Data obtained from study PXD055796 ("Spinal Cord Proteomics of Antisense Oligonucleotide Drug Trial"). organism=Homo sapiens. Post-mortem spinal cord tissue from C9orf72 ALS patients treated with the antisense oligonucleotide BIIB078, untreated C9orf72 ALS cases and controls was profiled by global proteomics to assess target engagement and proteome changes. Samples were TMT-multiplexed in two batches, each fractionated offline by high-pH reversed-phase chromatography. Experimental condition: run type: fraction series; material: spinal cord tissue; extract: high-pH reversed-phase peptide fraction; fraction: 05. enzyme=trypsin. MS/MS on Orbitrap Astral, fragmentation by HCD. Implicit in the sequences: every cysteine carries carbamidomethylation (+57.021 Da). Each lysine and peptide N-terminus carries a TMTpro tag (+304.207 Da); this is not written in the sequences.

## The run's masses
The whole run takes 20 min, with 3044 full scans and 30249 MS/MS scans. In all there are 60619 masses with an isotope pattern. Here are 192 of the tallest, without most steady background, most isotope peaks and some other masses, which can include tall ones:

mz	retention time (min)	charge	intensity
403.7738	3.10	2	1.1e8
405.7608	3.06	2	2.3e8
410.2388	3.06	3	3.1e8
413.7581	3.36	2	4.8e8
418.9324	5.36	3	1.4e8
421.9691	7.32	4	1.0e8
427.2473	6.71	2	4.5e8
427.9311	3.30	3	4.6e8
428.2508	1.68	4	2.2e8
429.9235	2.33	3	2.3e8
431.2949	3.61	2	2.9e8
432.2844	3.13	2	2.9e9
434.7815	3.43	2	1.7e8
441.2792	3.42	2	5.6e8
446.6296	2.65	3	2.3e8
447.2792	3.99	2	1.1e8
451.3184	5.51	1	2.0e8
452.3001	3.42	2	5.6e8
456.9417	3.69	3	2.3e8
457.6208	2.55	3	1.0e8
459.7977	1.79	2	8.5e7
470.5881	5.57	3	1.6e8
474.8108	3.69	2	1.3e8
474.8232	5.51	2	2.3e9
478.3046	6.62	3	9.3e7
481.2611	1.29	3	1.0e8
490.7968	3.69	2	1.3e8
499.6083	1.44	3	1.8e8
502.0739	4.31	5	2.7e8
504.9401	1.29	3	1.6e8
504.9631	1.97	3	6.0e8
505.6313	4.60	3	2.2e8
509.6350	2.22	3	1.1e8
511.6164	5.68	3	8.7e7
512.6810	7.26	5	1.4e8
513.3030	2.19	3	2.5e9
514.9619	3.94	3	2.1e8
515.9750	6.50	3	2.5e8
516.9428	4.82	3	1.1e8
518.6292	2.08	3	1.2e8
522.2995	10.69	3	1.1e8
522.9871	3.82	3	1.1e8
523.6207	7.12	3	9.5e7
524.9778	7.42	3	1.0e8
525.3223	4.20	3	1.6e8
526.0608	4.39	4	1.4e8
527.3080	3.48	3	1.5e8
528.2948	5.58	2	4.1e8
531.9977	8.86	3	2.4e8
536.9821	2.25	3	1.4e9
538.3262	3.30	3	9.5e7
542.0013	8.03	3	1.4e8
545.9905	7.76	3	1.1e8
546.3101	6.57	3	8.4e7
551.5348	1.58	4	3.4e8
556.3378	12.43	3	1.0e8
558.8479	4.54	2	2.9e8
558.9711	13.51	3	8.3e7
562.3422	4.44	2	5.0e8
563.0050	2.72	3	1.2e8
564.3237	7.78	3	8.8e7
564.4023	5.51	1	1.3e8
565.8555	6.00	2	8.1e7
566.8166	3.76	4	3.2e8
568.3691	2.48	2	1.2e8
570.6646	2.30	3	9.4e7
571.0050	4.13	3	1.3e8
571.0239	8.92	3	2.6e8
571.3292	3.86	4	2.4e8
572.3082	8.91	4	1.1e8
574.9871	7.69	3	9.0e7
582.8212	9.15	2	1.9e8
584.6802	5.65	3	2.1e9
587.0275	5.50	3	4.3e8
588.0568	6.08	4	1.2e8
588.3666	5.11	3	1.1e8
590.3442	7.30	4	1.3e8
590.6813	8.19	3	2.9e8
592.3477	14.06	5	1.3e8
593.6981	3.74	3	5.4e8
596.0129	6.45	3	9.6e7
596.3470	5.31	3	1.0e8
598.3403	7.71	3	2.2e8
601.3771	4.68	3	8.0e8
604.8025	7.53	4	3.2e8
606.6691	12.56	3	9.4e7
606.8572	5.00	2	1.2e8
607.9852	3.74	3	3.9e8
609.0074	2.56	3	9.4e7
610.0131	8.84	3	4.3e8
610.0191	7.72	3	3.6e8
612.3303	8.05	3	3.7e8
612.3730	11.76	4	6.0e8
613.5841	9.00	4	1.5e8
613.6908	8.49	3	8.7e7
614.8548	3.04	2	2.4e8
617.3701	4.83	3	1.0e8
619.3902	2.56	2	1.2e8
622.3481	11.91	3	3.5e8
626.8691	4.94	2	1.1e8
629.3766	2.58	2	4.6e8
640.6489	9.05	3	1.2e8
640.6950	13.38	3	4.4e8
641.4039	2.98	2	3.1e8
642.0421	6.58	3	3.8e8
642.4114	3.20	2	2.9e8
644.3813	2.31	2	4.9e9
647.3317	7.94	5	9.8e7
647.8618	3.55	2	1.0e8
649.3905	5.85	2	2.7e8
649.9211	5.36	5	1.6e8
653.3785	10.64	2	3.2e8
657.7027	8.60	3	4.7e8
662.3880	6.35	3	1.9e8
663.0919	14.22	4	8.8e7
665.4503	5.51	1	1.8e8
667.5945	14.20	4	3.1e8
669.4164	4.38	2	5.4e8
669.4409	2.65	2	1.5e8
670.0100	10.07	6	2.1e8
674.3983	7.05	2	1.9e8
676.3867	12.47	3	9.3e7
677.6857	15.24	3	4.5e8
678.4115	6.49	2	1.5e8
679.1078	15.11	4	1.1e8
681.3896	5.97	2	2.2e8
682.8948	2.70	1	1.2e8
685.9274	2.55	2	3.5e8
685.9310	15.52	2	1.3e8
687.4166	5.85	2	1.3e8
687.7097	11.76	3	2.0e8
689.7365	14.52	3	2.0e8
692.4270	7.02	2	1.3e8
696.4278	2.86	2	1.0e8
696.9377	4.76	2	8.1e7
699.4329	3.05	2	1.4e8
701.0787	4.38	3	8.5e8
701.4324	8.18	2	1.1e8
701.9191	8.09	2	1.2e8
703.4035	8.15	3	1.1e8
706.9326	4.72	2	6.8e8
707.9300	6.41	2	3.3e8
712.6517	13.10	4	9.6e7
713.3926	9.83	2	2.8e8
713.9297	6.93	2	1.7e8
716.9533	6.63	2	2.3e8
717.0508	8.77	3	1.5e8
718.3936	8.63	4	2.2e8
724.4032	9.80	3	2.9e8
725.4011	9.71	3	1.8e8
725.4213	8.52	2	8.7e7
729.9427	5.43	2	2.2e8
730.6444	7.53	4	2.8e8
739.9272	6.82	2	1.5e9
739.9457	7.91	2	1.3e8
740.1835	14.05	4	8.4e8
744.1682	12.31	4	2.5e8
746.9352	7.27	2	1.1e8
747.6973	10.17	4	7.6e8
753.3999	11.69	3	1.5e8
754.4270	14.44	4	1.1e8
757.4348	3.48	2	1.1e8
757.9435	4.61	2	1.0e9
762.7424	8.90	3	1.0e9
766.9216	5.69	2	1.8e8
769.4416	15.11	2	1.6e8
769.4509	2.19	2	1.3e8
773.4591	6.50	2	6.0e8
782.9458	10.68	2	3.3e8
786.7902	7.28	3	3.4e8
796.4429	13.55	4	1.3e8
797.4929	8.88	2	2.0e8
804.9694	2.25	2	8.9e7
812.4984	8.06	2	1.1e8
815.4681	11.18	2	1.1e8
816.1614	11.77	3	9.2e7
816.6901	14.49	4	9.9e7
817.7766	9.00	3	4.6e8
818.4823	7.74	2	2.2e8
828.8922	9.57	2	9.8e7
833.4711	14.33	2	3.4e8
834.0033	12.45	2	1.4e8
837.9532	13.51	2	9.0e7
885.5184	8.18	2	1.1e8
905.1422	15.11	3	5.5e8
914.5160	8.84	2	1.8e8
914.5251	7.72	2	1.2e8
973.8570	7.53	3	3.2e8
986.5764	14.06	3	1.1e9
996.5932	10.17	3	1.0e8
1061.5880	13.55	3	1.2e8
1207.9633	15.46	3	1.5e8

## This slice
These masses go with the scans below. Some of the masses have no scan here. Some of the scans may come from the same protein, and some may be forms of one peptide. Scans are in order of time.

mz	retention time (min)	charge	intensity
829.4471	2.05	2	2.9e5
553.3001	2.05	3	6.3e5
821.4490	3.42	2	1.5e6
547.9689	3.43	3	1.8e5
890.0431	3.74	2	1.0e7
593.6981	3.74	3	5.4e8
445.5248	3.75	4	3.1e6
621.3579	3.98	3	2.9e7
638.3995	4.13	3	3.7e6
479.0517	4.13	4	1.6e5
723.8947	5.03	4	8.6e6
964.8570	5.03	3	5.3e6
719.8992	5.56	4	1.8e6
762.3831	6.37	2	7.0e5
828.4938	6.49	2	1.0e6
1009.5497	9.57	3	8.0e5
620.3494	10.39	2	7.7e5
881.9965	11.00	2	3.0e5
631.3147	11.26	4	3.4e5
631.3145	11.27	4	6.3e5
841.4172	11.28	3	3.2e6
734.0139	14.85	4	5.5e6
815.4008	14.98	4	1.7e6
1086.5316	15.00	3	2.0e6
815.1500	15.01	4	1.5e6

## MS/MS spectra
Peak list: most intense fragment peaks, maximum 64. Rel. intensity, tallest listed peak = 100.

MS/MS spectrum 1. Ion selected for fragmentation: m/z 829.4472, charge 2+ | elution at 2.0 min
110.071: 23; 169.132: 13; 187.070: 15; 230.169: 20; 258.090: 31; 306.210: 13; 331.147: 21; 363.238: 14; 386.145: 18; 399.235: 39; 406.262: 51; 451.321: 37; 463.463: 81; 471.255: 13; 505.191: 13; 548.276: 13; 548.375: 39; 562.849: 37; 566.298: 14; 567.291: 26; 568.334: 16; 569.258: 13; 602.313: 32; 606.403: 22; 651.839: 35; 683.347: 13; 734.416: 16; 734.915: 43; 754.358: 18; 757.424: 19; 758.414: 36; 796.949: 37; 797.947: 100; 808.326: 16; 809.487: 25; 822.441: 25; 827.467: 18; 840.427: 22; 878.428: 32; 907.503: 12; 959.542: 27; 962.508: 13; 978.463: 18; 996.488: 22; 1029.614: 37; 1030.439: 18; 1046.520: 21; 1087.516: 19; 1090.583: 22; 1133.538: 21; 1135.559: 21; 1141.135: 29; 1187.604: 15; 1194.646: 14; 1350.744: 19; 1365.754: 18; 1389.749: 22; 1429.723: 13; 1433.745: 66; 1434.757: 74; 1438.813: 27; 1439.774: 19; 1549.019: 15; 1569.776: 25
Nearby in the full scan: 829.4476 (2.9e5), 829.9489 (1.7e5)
Peaks accounted for: y1 +K at 451.32; y2 +P at 548.38; b1 +T at 406.26; b2 +C at 566.30; b6 at 996.49; b2-H2O at 548.28; b6-H2O at 978.46
Proposed sequence: TCPVM[Oxidation]SGGPK (90%)

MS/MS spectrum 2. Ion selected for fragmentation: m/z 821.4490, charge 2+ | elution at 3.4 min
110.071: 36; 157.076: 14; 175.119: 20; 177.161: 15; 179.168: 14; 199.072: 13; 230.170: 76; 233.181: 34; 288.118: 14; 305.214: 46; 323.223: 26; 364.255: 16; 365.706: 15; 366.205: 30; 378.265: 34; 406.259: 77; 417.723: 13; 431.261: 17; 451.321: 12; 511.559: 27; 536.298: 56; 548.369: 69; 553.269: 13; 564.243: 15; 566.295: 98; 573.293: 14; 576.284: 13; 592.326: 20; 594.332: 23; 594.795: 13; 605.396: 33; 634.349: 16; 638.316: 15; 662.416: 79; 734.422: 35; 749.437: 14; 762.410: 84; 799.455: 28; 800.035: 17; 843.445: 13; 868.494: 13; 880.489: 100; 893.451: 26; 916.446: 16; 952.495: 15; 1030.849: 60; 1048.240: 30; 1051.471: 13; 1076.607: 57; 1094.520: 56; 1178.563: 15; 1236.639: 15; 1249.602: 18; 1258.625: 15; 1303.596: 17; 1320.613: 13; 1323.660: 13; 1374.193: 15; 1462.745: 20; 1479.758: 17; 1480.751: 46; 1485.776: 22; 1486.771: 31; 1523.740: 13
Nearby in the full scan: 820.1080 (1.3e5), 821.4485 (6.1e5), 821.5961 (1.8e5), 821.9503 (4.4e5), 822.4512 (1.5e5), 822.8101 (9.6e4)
Compared with scan 1, this peptide measures about 16.00 Da lighter. The peaks in common include that scan's b1, b2, y1 and y2.
Peaks accounted for: y1 +K at 451.32; y2 +P at 548.37; y3 +G at 605.40; y4 +G at 662.42; y5 +S at 749.44; y6 +M at 880.49; y8 +PV at 1076.61; y9 +C at 1236.64; b1 +T at 406.26; b2 +C at 566.30; b4 +PV at 762.41; b5 +M at 893.45; b8 +SGG at 1094.52; a1 at 378.27; a4 at 734.42; tag ion at 305.21
Proposed sequence: TCPVMSGGPK (99%)

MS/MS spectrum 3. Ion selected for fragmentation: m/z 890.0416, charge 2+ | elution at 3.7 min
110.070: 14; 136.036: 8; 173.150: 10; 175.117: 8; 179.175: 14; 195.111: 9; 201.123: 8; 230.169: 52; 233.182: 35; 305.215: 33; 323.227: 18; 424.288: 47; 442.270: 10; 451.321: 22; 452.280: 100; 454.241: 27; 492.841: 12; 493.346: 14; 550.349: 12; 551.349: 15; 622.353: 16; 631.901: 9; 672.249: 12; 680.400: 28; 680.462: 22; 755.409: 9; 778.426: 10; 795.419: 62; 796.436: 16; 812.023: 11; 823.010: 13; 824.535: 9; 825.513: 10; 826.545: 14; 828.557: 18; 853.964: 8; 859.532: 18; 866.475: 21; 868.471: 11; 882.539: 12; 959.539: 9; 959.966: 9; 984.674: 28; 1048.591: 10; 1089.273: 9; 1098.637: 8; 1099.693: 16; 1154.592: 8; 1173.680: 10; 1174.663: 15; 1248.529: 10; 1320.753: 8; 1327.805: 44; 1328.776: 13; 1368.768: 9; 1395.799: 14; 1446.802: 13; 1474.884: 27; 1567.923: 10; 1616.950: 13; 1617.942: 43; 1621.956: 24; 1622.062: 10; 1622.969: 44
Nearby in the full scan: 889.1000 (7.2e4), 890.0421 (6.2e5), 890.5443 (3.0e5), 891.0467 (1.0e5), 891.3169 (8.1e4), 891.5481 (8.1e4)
Peaks accounted for: y1 +K at 451.32; y3 +TK at 984.67; y4 +D at 1099.69; y4²⁺ at 550.35; y6 +VE at 1327.81; b1 +F at 452.28; b2 +V at 551.35; b3 +E at 680.40; b4 +D at 795.42; b6 +TK at 1328.78; a1 at 424.29; internal EDTK at 778.43; tag ion at 305.22
Proposed sequence: FVEDTKK (95%)

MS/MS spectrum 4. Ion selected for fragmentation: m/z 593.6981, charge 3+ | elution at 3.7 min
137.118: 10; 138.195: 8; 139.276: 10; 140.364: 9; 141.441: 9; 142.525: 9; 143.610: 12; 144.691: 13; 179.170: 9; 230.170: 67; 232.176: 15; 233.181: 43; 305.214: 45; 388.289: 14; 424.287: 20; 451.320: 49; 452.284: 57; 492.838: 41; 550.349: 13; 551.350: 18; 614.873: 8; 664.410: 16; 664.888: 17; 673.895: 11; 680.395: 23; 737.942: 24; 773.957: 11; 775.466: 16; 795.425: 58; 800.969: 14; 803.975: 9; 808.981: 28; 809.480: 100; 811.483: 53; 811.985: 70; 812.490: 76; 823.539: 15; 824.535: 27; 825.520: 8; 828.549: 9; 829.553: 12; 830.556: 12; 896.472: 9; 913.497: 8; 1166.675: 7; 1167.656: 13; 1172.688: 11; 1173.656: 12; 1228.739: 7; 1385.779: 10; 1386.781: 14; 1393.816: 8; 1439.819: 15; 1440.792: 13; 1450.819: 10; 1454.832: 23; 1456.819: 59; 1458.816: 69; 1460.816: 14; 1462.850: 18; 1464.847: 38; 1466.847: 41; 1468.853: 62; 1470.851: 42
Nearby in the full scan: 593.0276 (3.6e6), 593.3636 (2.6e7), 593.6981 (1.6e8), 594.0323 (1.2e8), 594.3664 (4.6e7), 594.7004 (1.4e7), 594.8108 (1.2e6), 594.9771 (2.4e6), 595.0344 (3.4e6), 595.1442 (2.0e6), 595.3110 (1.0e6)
Same neutral mass as scan 3, in a different charge state and at about the same time. The peaks in common include that scan's b1, b2, b3, b4, y1 and y4²⁺.
Peaks accounted for: y1 +K at 451.32; y3²⁺ +TK at 492.84; y4²⁺ +D at 550.35; y5 +E at 1228.74; y5²⁺ at 614.87; y6²⁺ +V at 664.41; b1 +F at 452.28; b2 +V at 551.35; b3 +E at 680.40; b4 +D at 795.43; b5 +T at 896.47; b6²⁺ +K at 664.89; a1 at 424.29; tag ion at 305.21
Proposed sequence: FVEDTKK (99%)

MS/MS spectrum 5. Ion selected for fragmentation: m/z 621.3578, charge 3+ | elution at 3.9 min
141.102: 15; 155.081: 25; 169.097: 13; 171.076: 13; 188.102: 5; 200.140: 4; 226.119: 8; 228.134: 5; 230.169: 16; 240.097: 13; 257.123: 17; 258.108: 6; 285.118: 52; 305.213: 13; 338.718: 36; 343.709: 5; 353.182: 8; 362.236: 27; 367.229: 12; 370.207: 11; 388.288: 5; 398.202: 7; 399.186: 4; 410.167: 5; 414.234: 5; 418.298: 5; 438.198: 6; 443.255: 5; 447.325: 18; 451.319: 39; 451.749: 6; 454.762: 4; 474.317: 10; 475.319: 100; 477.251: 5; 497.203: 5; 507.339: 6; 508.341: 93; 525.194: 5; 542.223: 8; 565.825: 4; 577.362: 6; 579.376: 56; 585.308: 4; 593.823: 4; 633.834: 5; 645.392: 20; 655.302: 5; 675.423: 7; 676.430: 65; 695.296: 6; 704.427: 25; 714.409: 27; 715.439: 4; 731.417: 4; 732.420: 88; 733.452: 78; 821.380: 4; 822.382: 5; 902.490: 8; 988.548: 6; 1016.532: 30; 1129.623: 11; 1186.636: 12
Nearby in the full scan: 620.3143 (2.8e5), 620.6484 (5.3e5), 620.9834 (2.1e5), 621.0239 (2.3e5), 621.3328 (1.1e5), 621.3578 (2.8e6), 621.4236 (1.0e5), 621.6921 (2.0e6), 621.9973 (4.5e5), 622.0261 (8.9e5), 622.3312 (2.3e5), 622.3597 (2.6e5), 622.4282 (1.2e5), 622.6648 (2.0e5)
Peaks accounted for: y1 +K at 451.32; y2 +G at 508.34; y3 +A at 579.38; y4 +P at 676.43; y4²⁺ at 338.72; y5 +G at 733.45; y5²⁺ at 367.23; y9²⁺ at 565.83; b1 +G at 362.24; b2 +L at 475.32; b4 +P[Oxidation]G at 645.39; b5 +S at 732.42; b7 +P[Oxidation]G at 902.49; b8 +N at 1016.53; b9 +I at 1129.62; b10 +G at 1186.64; b5-H2O at 714.41; a2 at 447.33; a5 at 704.43; internal PA-CO at 141.10; internal GP at 155.08; internal PA at 169.10; internal P[Oxidation]G at 171.08; internal NI-CO at 200.14; internal GPA at 226.12; internal NI at 228.13; internal P[Oxidation]GS-H2O at 240.10; internal P[Oxidation]GS at 258.11; internal P[Oxidation]GN at 285.12; internal P[Oxidation]GNI at 398.20; internal P[Oxidation]GSP[Oxidation]GN at 542.22; tag ion at 305.21
Proposed sequence: GLP[Oxidation]GSP[Oxidation]GNIGPAGK (75%); else anything else (25%)

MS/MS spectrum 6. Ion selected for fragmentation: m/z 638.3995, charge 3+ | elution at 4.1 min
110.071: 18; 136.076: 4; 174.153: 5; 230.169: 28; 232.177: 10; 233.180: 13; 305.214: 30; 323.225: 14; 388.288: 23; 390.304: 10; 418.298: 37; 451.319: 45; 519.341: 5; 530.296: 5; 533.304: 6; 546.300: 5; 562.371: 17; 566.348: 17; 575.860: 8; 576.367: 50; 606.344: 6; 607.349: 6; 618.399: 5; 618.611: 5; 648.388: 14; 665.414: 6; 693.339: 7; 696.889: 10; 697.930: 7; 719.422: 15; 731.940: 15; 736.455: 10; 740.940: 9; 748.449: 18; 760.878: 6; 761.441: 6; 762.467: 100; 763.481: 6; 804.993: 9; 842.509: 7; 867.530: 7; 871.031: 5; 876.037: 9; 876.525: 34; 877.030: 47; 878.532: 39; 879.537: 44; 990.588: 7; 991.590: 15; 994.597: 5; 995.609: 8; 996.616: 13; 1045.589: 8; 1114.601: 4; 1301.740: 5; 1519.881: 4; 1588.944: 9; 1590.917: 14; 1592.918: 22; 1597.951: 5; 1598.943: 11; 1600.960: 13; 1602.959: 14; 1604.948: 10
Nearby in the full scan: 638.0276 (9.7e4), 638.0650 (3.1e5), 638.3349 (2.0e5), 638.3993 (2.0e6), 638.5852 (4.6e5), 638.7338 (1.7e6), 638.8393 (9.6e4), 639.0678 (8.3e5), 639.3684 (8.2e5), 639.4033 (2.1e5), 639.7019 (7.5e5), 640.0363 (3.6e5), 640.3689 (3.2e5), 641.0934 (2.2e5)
Peaks accounted for: y1 +K at 451.32; y2 +D at 566.35; y3 +V at 665.41; y4 +P at 762.47; y7²⁺ +EAK at 697.93; y8²⁺ +T at 748.45; b1 +L at 418.30; b2 +T at 519.34; b3 +E at 648.39; b4 +A at 719.42; b5²⁺ +K at 576.37; b8²⁺ +PVD at 731.94; a1 at 390.30; tag ion at 305.21
Proposed sequence: LTEAKPVDK (99%)

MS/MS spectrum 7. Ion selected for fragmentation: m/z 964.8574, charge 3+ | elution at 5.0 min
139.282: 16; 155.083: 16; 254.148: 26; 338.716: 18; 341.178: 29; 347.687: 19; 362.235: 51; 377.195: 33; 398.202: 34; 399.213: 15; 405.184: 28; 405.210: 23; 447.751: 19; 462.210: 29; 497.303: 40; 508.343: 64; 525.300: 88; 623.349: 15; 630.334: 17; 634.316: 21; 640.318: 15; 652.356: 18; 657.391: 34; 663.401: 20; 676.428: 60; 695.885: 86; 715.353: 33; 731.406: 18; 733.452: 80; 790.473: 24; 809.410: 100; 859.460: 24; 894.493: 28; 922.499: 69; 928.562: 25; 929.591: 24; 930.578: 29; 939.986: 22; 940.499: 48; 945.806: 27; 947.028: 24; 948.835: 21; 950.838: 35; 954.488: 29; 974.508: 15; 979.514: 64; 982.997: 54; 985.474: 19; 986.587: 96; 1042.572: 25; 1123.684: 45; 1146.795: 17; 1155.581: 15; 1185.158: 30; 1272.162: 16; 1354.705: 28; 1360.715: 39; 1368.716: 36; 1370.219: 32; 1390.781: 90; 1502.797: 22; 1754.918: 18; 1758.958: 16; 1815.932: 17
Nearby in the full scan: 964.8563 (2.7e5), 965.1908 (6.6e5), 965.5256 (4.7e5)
Peaks accounted for: y2 +GK at 508.34; y4 +PA at 676.43; y4²⁺ at 338.72; y5 +G at 733.45; y7 +PV at 929.59; y8 +G at 986.59; y12 at 1390.78; y12²⁺ at 695.89; y13²⁺ +A at 731.41; y17²⁺ at 859.46; y21²⁺ at 1042.57; b1 +G at 362.24; b2 +Y at 525.30; b5 +P[Oxidation]GN at 809.41; b6 +I at 922.50; b7 +G at 979.51; b14 at 1502.80; a2 at 497.30; a6 at 894.49; internal GP at 155.08; internal GPV at 254.15; internal P[Oxidation]GNI at 398.20; internal P[Oxidation]GPH at 405.18; internal P[Oxidation]GPHG at 462.21
Proposed sequence: GYP[Oxidation]GNIGPVGAAGAP[Oxidation]GPHGPVGPAGK (65%); else anything else (35%)

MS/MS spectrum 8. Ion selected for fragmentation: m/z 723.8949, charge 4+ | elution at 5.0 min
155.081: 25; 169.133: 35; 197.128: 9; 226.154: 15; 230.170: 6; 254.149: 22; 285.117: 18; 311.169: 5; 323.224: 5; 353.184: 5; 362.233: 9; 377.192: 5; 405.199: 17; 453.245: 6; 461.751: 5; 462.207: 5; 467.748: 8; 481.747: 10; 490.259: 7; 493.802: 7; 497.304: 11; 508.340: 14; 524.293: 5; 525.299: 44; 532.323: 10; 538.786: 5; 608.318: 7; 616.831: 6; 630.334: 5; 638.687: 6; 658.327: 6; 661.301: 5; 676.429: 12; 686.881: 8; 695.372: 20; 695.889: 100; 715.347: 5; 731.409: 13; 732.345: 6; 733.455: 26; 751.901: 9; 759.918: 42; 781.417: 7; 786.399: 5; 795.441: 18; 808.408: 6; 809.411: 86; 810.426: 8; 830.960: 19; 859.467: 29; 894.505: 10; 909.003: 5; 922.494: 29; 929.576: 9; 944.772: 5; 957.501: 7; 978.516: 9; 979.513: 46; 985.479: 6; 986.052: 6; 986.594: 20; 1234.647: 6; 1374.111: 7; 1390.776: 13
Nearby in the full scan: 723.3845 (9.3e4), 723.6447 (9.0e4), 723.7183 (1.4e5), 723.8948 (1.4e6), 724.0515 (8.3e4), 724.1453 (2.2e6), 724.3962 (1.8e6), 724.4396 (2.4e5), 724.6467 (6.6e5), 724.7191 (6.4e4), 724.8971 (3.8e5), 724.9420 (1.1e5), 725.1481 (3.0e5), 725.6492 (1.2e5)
Peaks accounted for: y2 +GK at 508.34; y4 +PA at 676.43; y5 +G at 733.46; y7 +PV at 929.58; y8 +G at 986.59; y8²⁺ at 493.80; y12 at 1390.78; y12²⁺ at 695.89; y13²⁺ +A at 731.41; y14²⁺ +G at 759.92; y15²⁺ +A at 795.44; y16²⁺ +A at 830.96; y17²⁺ +G at 859.47; y18²⁺ +V at 909.00; y19³⁺ +P at 638.69; y20²⁺ +G at 986.05; b1 +G at 362.23; b2 +Y at 525.30; b4 +P[Oxidation]G at 695.37; b5 +N at 809.41; b6 +I at 922.49; b7 +G at 979.51; a2 at 497.30; a5 at 781.42; a6 at 894.51; internal GP at 155.08; internal PV-CO at 169.13; internal PV at 197.13; internal GPV at 254.15; internal P[Oxidation]GN at 285.12; internal GPVG at 311.17; internal PVGAAG at 453.25; internal P[Oxidation]GPHG at 462.21
Proposed sequence: GYP[Oxidation]GNIGPVGAAGAP[Oxidation]GPHGPVGPAGK (70%); else anything else (30%)

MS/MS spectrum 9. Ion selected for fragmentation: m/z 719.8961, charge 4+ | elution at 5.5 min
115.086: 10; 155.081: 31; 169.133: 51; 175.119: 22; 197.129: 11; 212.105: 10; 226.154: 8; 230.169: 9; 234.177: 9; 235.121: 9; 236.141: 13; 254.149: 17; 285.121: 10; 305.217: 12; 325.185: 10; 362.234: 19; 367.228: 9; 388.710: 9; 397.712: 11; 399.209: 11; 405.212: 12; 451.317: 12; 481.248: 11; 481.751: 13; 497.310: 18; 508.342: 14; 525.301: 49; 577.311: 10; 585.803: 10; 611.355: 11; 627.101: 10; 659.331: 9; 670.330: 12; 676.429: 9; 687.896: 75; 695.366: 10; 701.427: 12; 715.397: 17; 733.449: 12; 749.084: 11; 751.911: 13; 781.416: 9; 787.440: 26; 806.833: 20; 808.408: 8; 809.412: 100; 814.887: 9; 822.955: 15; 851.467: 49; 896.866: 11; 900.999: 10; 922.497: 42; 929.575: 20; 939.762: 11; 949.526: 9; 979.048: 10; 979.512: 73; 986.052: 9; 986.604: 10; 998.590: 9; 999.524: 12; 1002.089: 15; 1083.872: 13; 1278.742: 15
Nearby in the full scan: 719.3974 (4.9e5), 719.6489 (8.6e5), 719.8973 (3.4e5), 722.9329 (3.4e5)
Peaks accounted for: y1 +K at 451.32; y2 +G at 508.34; y4 +PA at 676.43; y5 +G at 733.45; y5²⁺ at 367.23; y7 +PV at 929.58; y8 +G at 986.60; y12²⁺ at 687.90; y14²⁺ +GA at 751.91; y15²⁺ +A at 787.44; y16²⁺ +A at 822.96; y17²⁺ +G at 851.47; y18²⁺ +V at 901.00; y19²⁺ +P at 949.53; b1 +G at 362.23; b2 +Y at 525.30; b4 +P[Oxidation]G at 695.37; b5 +N at 809.41; b6 +I at 922.50; b7 +G at 979.51; a2 at 497.31; a5 at 781.42; prec-H2O⁴⁺ at 715.40; internal GP at 155.08; internal PV-CO at 169.13; internal PV at 197.13; internal GPV at 254.15; internal P[Oxidation]GN at 285.12; internal PVGA at 325.19
Proposed sequence: GYP[Oxidation]GNIGPVGAAGAPGPHGPVGPAGK (75%); else anything else (25%)

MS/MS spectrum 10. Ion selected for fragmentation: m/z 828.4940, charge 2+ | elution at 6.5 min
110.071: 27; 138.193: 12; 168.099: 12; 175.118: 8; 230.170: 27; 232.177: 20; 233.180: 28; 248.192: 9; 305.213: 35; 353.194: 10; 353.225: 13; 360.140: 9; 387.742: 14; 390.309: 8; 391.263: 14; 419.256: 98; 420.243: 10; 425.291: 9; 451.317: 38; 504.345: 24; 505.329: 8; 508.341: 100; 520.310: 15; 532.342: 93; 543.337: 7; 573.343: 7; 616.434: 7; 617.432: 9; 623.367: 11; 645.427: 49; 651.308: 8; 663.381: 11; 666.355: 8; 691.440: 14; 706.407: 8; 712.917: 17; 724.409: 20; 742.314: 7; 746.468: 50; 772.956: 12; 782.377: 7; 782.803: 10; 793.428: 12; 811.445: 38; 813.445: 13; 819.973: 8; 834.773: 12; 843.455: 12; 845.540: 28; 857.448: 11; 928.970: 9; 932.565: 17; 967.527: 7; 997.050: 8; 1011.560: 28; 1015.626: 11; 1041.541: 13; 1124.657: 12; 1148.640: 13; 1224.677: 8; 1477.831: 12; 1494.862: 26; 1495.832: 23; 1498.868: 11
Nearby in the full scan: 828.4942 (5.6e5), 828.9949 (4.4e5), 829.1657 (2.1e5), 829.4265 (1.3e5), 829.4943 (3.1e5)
Peaks accounted for: y1 +K at 451.32; y2 +G at 508.34; y3 +D at 623.37; y4 +T at 724.41; y5 +S at 811.45; y7 +TV at 1011.56; y8 +I at 1124.66; b1 +N at 419.26; b2 +L at 532.34; b3 +I at 645.43; b4 +T at 746.47; b5 +V at 845.54; b6 +S at 932.57; b8 +TD at 1148.64; y4-H2O at 706.41; y5-H2O at 793.43; b7-H2O at 1015.63; a1 at 391.26; a2 at 504.35; a3 at 617.43; prec-NH3²⁺ at 819.97; tag ion at 305.21
Proposed sequence: NLITVSTDGK (99%)

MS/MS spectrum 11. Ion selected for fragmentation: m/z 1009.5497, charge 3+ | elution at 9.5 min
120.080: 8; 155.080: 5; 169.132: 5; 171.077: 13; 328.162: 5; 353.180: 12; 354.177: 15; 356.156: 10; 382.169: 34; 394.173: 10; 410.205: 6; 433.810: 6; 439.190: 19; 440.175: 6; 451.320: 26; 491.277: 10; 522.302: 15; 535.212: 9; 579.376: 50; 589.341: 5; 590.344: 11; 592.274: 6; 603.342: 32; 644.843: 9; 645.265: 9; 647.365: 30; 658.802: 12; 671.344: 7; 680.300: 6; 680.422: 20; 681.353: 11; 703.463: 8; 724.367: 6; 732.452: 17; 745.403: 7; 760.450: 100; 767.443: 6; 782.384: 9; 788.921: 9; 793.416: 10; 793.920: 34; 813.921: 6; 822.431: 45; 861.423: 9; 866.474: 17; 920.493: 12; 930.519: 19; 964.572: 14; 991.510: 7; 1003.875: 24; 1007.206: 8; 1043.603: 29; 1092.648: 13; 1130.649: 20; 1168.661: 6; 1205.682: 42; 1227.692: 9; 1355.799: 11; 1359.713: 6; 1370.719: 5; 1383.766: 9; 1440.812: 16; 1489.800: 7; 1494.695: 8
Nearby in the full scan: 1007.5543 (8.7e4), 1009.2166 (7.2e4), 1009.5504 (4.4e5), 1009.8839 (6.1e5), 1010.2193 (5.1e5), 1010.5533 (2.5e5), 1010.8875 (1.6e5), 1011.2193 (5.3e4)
Peaks accounted for: y1 +K at 451.32; y3 +GA at 579.38; y4 +T at 680.42; y7 +NGL at 964.57; y10 +P[Oxidation]GA at 1205.68; y10²⁺ at 603.34; y13 +P[Oxidation]GN at 1489.80; y13²⁺ at 745.40; y14²⁺ +P at 793.92; y15²⁺ +G at 822.43; y17²⁺ +PV at 920.49; b2 +GE at 491.28; b3 +V at 590.34; b4 +G at 647.37; b5 +L at 760.45; b7 +P[Oxidation]G at 930.52; b8 +L at 1043.60; b9 +S at 1130.65; b12 +GPV at 1383.77; b13 +G at 1440.81; y12-NH3 at 1359.71; y15-NH3²⁺ at 813.92; a5 at 732.45; prec-NH3³⁺ at 1003.88; internal GP at 155.08; internal P[Oxidation]G at 171.08; internal NP[Oxidation]GA at 356.16; internal PP[Oxidation]GN at 382.17
Proposed sequence: GEVGLP[Oxidation]GLSGPVGPP[Oxidation]GNP[Oxidation]GANGLTGAK (70%); else anything else (30%)

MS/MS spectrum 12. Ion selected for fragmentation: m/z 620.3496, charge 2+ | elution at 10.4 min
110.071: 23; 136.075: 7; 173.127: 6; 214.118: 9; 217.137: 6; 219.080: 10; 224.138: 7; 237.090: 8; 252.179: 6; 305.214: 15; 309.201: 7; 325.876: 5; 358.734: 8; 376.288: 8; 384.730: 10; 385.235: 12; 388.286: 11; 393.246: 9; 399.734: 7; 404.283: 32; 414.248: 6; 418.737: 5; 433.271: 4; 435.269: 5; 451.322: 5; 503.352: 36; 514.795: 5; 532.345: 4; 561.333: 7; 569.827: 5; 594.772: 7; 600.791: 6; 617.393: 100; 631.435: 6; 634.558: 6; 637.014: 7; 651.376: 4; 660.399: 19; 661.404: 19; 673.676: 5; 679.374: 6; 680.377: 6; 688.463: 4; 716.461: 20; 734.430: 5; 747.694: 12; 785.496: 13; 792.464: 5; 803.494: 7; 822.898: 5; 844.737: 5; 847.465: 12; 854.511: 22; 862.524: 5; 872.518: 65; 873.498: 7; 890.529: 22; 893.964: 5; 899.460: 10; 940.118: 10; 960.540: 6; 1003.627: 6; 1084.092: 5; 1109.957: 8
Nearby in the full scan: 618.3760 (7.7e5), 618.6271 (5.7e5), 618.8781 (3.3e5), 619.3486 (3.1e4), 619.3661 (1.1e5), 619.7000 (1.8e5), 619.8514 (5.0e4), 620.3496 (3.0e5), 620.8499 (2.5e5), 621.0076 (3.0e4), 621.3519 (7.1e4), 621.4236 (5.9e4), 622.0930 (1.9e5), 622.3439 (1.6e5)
Peaks accounted for: y2 +MS at 237.09; b1 +V at 404.28; b2 +V at 503.35; b3 +N at 617.39; b4 +V at 716.46; b5 +S at 803.49; b6 +S at 890.53; y2-H2O at 219.08; b6-H2O at 872.52; b6-NH3 at 873.50; a1 at 376.29; a4 at 688.46; internal VN at 214.12; tag ion at 305.21
Proposed sequence: VVNVSSIMS (99%)

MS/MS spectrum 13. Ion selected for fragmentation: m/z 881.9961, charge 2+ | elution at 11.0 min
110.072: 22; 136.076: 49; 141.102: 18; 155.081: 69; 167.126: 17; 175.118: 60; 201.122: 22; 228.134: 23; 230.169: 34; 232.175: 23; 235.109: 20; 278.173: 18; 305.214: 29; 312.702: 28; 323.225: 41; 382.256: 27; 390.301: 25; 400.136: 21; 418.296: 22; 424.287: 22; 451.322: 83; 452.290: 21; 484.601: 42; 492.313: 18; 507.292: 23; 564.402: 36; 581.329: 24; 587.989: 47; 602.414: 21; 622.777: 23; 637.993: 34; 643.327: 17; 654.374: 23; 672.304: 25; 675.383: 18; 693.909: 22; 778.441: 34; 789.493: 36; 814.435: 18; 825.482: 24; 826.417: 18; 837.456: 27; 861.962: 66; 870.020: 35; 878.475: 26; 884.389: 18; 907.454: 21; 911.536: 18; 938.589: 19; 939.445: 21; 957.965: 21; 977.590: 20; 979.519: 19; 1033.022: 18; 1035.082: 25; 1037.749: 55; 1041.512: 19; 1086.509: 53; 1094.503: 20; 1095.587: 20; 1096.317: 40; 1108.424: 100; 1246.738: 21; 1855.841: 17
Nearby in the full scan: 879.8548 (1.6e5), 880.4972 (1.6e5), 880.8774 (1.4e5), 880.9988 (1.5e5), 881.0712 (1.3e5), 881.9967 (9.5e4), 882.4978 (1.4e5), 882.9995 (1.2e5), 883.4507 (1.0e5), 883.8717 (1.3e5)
Peaks accounted for: y1 +K at 451.32; y2 +L at 564.40; y5 +NFI at 938.59; b1 +F at 452.29; b2 +E at 581.33; b5 +DEN at 939.45; b6 +F at 1086.51; a1 at 424.29; tag ion at 305.21
Proposed sequence: FEDENFILK (90%)

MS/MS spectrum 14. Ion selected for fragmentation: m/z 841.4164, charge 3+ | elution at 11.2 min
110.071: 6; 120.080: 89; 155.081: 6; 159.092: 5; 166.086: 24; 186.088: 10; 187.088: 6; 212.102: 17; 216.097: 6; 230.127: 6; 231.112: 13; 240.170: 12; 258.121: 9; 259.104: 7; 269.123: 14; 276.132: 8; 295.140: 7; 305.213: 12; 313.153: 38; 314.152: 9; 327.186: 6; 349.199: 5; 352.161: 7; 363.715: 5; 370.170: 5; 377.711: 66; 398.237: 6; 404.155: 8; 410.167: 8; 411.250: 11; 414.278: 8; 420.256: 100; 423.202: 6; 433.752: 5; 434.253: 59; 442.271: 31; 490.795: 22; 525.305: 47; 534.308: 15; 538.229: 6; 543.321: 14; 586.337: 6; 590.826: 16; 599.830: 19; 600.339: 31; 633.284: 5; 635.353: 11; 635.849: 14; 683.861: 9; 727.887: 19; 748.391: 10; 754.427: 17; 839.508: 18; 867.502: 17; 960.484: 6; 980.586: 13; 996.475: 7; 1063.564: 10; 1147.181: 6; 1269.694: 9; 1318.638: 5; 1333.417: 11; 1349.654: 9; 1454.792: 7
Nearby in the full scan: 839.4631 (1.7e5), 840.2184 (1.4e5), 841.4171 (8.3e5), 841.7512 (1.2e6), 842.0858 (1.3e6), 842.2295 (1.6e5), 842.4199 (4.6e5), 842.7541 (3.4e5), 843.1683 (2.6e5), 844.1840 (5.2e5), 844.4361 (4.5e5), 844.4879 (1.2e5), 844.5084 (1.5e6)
Peaks accounted for: y1 +F at 166.09; y2 +F at 313.15; b1 +H at 442.27; b2 +T at 543.32; b3 +G at 600.34; b4²⁺ +P at 349.20; b5 +G at 754.43; b5²⁺ at 377.71; b6 +I at 867.50; b6²⁺ at 434.25; b7 +L at 980.59; b7²⁺ at 490.80; b8²⁺ +S at 534.31; b9²⁺ +M at 599.83; b10 +A at 1269.69; b10²⁺ at 635.35; b12 +NA at 1454.79; b12²⁺ at 727.89; y3-H2O at 423.20; b2-H2O at 525.31; b9-H2O²⁺ at 590.83; b11-NH3²⁺ at 683.86; b17-H2O²⁺ at 960.48; a1 at 414.28; a6 at 839.51; internal GP at 155.08; internal AN at 186.09; internal PN at 212.10; internal NT at 216.10; internal NGS at 259.10; internal GPN at 269.12; internal QF at 276.13; internal GPNT at 370.17; imm H at 110.07; imm F at 120.08; tag ion at 305.21; b10²⁺+i at 635.85
Proposed sequence: HTGPGILSMANAGPNTNGSQFF (99%)

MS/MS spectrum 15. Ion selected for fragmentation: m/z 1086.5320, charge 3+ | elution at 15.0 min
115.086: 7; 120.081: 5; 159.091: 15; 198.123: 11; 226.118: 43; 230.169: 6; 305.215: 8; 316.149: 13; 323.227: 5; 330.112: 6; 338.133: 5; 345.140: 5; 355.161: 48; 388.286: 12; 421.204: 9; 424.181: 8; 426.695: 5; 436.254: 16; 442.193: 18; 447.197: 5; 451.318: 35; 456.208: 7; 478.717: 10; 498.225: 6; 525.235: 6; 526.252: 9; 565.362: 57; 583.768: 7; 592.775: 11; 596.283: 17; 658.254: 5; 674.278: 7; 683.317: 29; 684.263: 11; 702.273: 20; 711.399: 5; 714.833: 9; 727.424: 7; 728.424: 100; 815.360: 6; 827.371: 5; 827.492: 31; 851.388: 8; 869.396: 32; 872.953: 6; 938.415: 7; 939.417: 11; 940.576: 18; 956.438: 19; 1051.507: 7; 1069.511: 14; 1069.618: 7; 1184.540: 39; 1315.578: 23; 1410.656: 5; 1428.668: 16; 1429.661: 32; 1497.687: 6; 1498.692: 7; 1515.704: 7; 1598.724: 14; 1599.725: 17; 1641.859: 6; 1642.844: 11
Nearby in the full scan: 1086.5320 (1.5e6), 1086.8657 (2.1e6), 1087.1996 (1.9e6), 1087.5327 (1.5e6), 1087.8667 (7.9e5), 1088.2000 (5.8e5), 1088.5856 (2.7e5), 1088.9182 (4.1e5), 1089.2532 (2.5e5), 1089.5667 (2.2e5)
Peaks accounted for: y1 +K at 451.32; y2 +N at 565.36; y3 +Y at 728.42; y4 +V at 827.49; y5 +L at 940.58; y6 +E at 1069.62; y11 at 1641.86; b1 +M at 436.25; b2 +C at 596.28; b3 +S at 683.32; b4 +W at 869.40; b6 +SL at 1069.51; b7 +D at 1184.54; b8 +M at 1315.58; b9 +L at 1428.67; b10 +S at 1515.70; y3-NH3 at 711.40; b4-H2O at 851.39; b5-H2O at 938.42; b6-H2O at 1051.51; b9-H2O at 1410.66; b10-H2O at 1497.69; b11-H2O at 1598.72; internal PQ-CO at 198.12; internal PQ at 226.12; internal SLD at 316.15; internal QES at 345.14; internal PQE at 355.16; internal PQES at 442.19; internal TPQE at 456.21; internal PQESME at 702.27; imm W at 159.09; tag ion at 305.22; b10-H2O+i at 1498.69; b11-H2O+i at 1599.73
Proposed sequence: MCSWSLDMLSTPQESMELVYNK (99%)

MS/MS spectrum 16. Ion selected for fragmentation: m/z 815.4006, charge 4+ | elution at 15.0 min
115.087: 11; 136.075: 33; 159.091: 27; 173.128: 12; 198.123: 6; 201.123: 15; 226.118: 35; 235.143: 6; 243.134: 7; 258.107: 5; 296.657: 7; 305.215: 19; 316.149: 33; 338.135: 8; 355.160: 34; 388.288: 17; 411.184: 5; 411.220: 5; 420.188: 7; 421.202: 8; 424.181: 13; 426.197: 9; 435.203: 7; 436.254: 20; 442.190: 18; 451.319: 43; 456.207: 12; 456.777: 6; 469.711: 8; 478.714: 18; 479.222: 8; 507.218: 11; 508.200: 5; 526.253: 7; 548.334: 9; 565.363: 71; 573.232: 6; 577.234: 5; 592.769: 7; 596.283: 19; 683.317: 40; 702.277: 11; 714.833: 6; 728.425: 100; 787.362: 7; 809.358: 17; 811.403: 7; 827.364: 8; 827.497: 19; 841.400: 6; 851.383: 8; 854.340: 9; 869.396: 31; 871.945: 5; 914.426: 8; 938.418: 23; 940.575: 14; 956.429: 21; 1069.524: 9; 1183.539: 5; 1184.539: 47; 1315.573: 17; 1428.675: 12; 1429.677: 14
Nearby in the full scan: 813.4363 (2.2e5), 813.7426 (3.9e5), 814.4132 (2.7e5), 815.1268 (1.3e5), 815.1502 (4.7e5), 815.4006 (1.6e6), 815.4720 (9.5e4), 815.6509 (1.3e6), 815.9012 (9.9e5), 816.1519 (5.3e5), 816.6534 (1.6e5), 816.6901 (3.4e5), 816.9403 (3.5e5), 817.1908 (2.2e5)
Peaks accounted for: y1 +K at 451.32; y2 +N at 565.36; y3 +Y at 728.43; y4 +V at 827.50; y5 +L at 940.58; y12²⁺ at 871.95; b1 +M at 436.25; b2 +C at 596.28; b3 +S at 683.32; b4 +W at 869.40; b5 +S at 956.43; b7 +LD at 1184.54; b8 +M at 1315.57; b9 +L at 1428.68; y2-NH3 at 548.33; b4-H2O at 851.38; b5-H2O at 938.42; a4 at 841.40; internal SL-CO at 173.13; internal PQ-CO at 198.12; internal SL at 201.12; internal PQ at 226.12; internal EL at 243.13; internal QE at 258.11; internal SLD at 316.15; internal PQE at 355.16; internal PQES at 442.19; internal TPQE at 456.21; internal PQESM at 573.23; internal PQESME at 702.28; imm Y at 136.08; imm W at 159.09; tag ion at 305.22; b9+i at 1429.68
Proposed sequence: MCSWSLDMLSTPQESMELVYNK selected as M+1 (99%)

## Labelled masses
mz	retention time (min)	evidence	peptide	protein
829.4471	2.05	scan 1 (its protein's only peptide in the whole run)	TCPVM[Oxidation]SGGPK	MOB3B (rests on one peptide)
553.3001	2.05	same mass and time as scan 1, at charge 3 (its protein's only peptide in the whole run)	TCPVM[Oxidation]SGGPK	MOB3B (rests on one peptide)
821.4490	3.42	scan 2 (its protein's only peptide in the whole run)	TCPVMSGGPK	MOB3B (rests on one peptide)
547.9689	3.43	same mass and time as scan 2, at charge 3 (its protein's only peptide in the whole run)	TCPVMSGGPK	MOB3B (rests on one peptide)
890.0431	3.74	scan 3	FVEDTKK	CBR1
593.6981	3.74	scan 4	FVEDTKK	CBR1
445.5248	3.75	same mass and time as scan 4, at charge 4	FVEDTKK	CBR1
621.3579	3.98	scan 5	GLP[Oxidation]GSP[Oxidation]GNIGPAGK (uncertain)	COL1A2, if the peptide is right
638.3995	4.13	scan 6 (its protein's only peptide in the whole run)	LTEAKPVDK	MRPL12 (rests on one peptide)
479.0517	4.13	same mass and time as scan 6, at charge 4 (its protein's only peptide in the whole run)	LTEAKPVDK	MRPL12 (rests on one peptide)
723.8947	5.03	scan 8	GYP[Oxidation]GNIGPVGAAGAP[Oxidation]GPHGPVGPAGK (uncertain)	COL1A2, if the peptide is right
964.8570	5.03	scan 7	GYP[Oxidation]GNIGPVGAAGAP[Oxidation]GPHGPVGPAGK (uncertain)	COL1A2, if the peptide is right
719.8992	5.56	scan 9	GYP[Oxidation]GNIGPVGAAGAPGPHGPVGPAGK (uncertain)	COL1A2, if the peptide is right
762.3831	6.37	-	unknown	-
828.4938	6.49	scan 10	NLITVSTDGK	DYNC1I1 (or a close relative)
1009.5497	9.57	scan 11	GEVGLP[Oxidation]GLSGPVGPP[Oxidation]GNP[Oxidation]GANGLTGAK (uncertain)	COL1A2, if the peptide is right
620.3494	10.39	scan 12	VVNVSSIMS	CBR1
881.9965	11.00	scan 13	FEDENFILK	PPIA
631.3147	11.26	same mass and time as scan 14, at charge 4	HTGPGILSMANAGPNTNGSQFF	PPIA
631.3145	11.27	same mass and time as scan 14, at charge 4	HTGPGILSMANAGPNTNGSQFF	PPIA
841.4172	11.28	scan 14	HTGPGILSMANAGPNTNGSQFF	PPIA
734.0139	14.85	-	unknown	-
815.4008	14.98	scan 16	MCSWSLDMLSTPQESMELVYNK selected as M+1	DYNC1I1 (or a close relative)
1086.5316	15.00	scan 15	MCSWSLDMLSTPQESMELVYNK	DYNC1I1 (or a close relative)
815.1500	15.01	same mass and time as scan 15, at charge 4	MCSWSLDMLSTPQESMELVYNK	DYNC1I1 (or a close relative)

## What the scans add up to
- Scans 3, 4 and 12: 2 peptides of Carbonyl reductase [NADPH] 1 (CBR1, P16152). These scans cover residues 135-143 and 175-181 of its 277 residues.
- Scans 10, 15 and 16: 2 peptides of Isoform 2 of Cytoplasmic dynein 1 intermediate chain 1 (DYNC1I1, O14576-2). These scans cover residues 388-419 of its 628 residues. Each could also come from a close relative.
- Scans 13 and 14: 2 peptides of Peptidyl-prolyl cis-trans isomerase A (PPIA, P62937). These scans cover residues 83-113 of its 165 residues.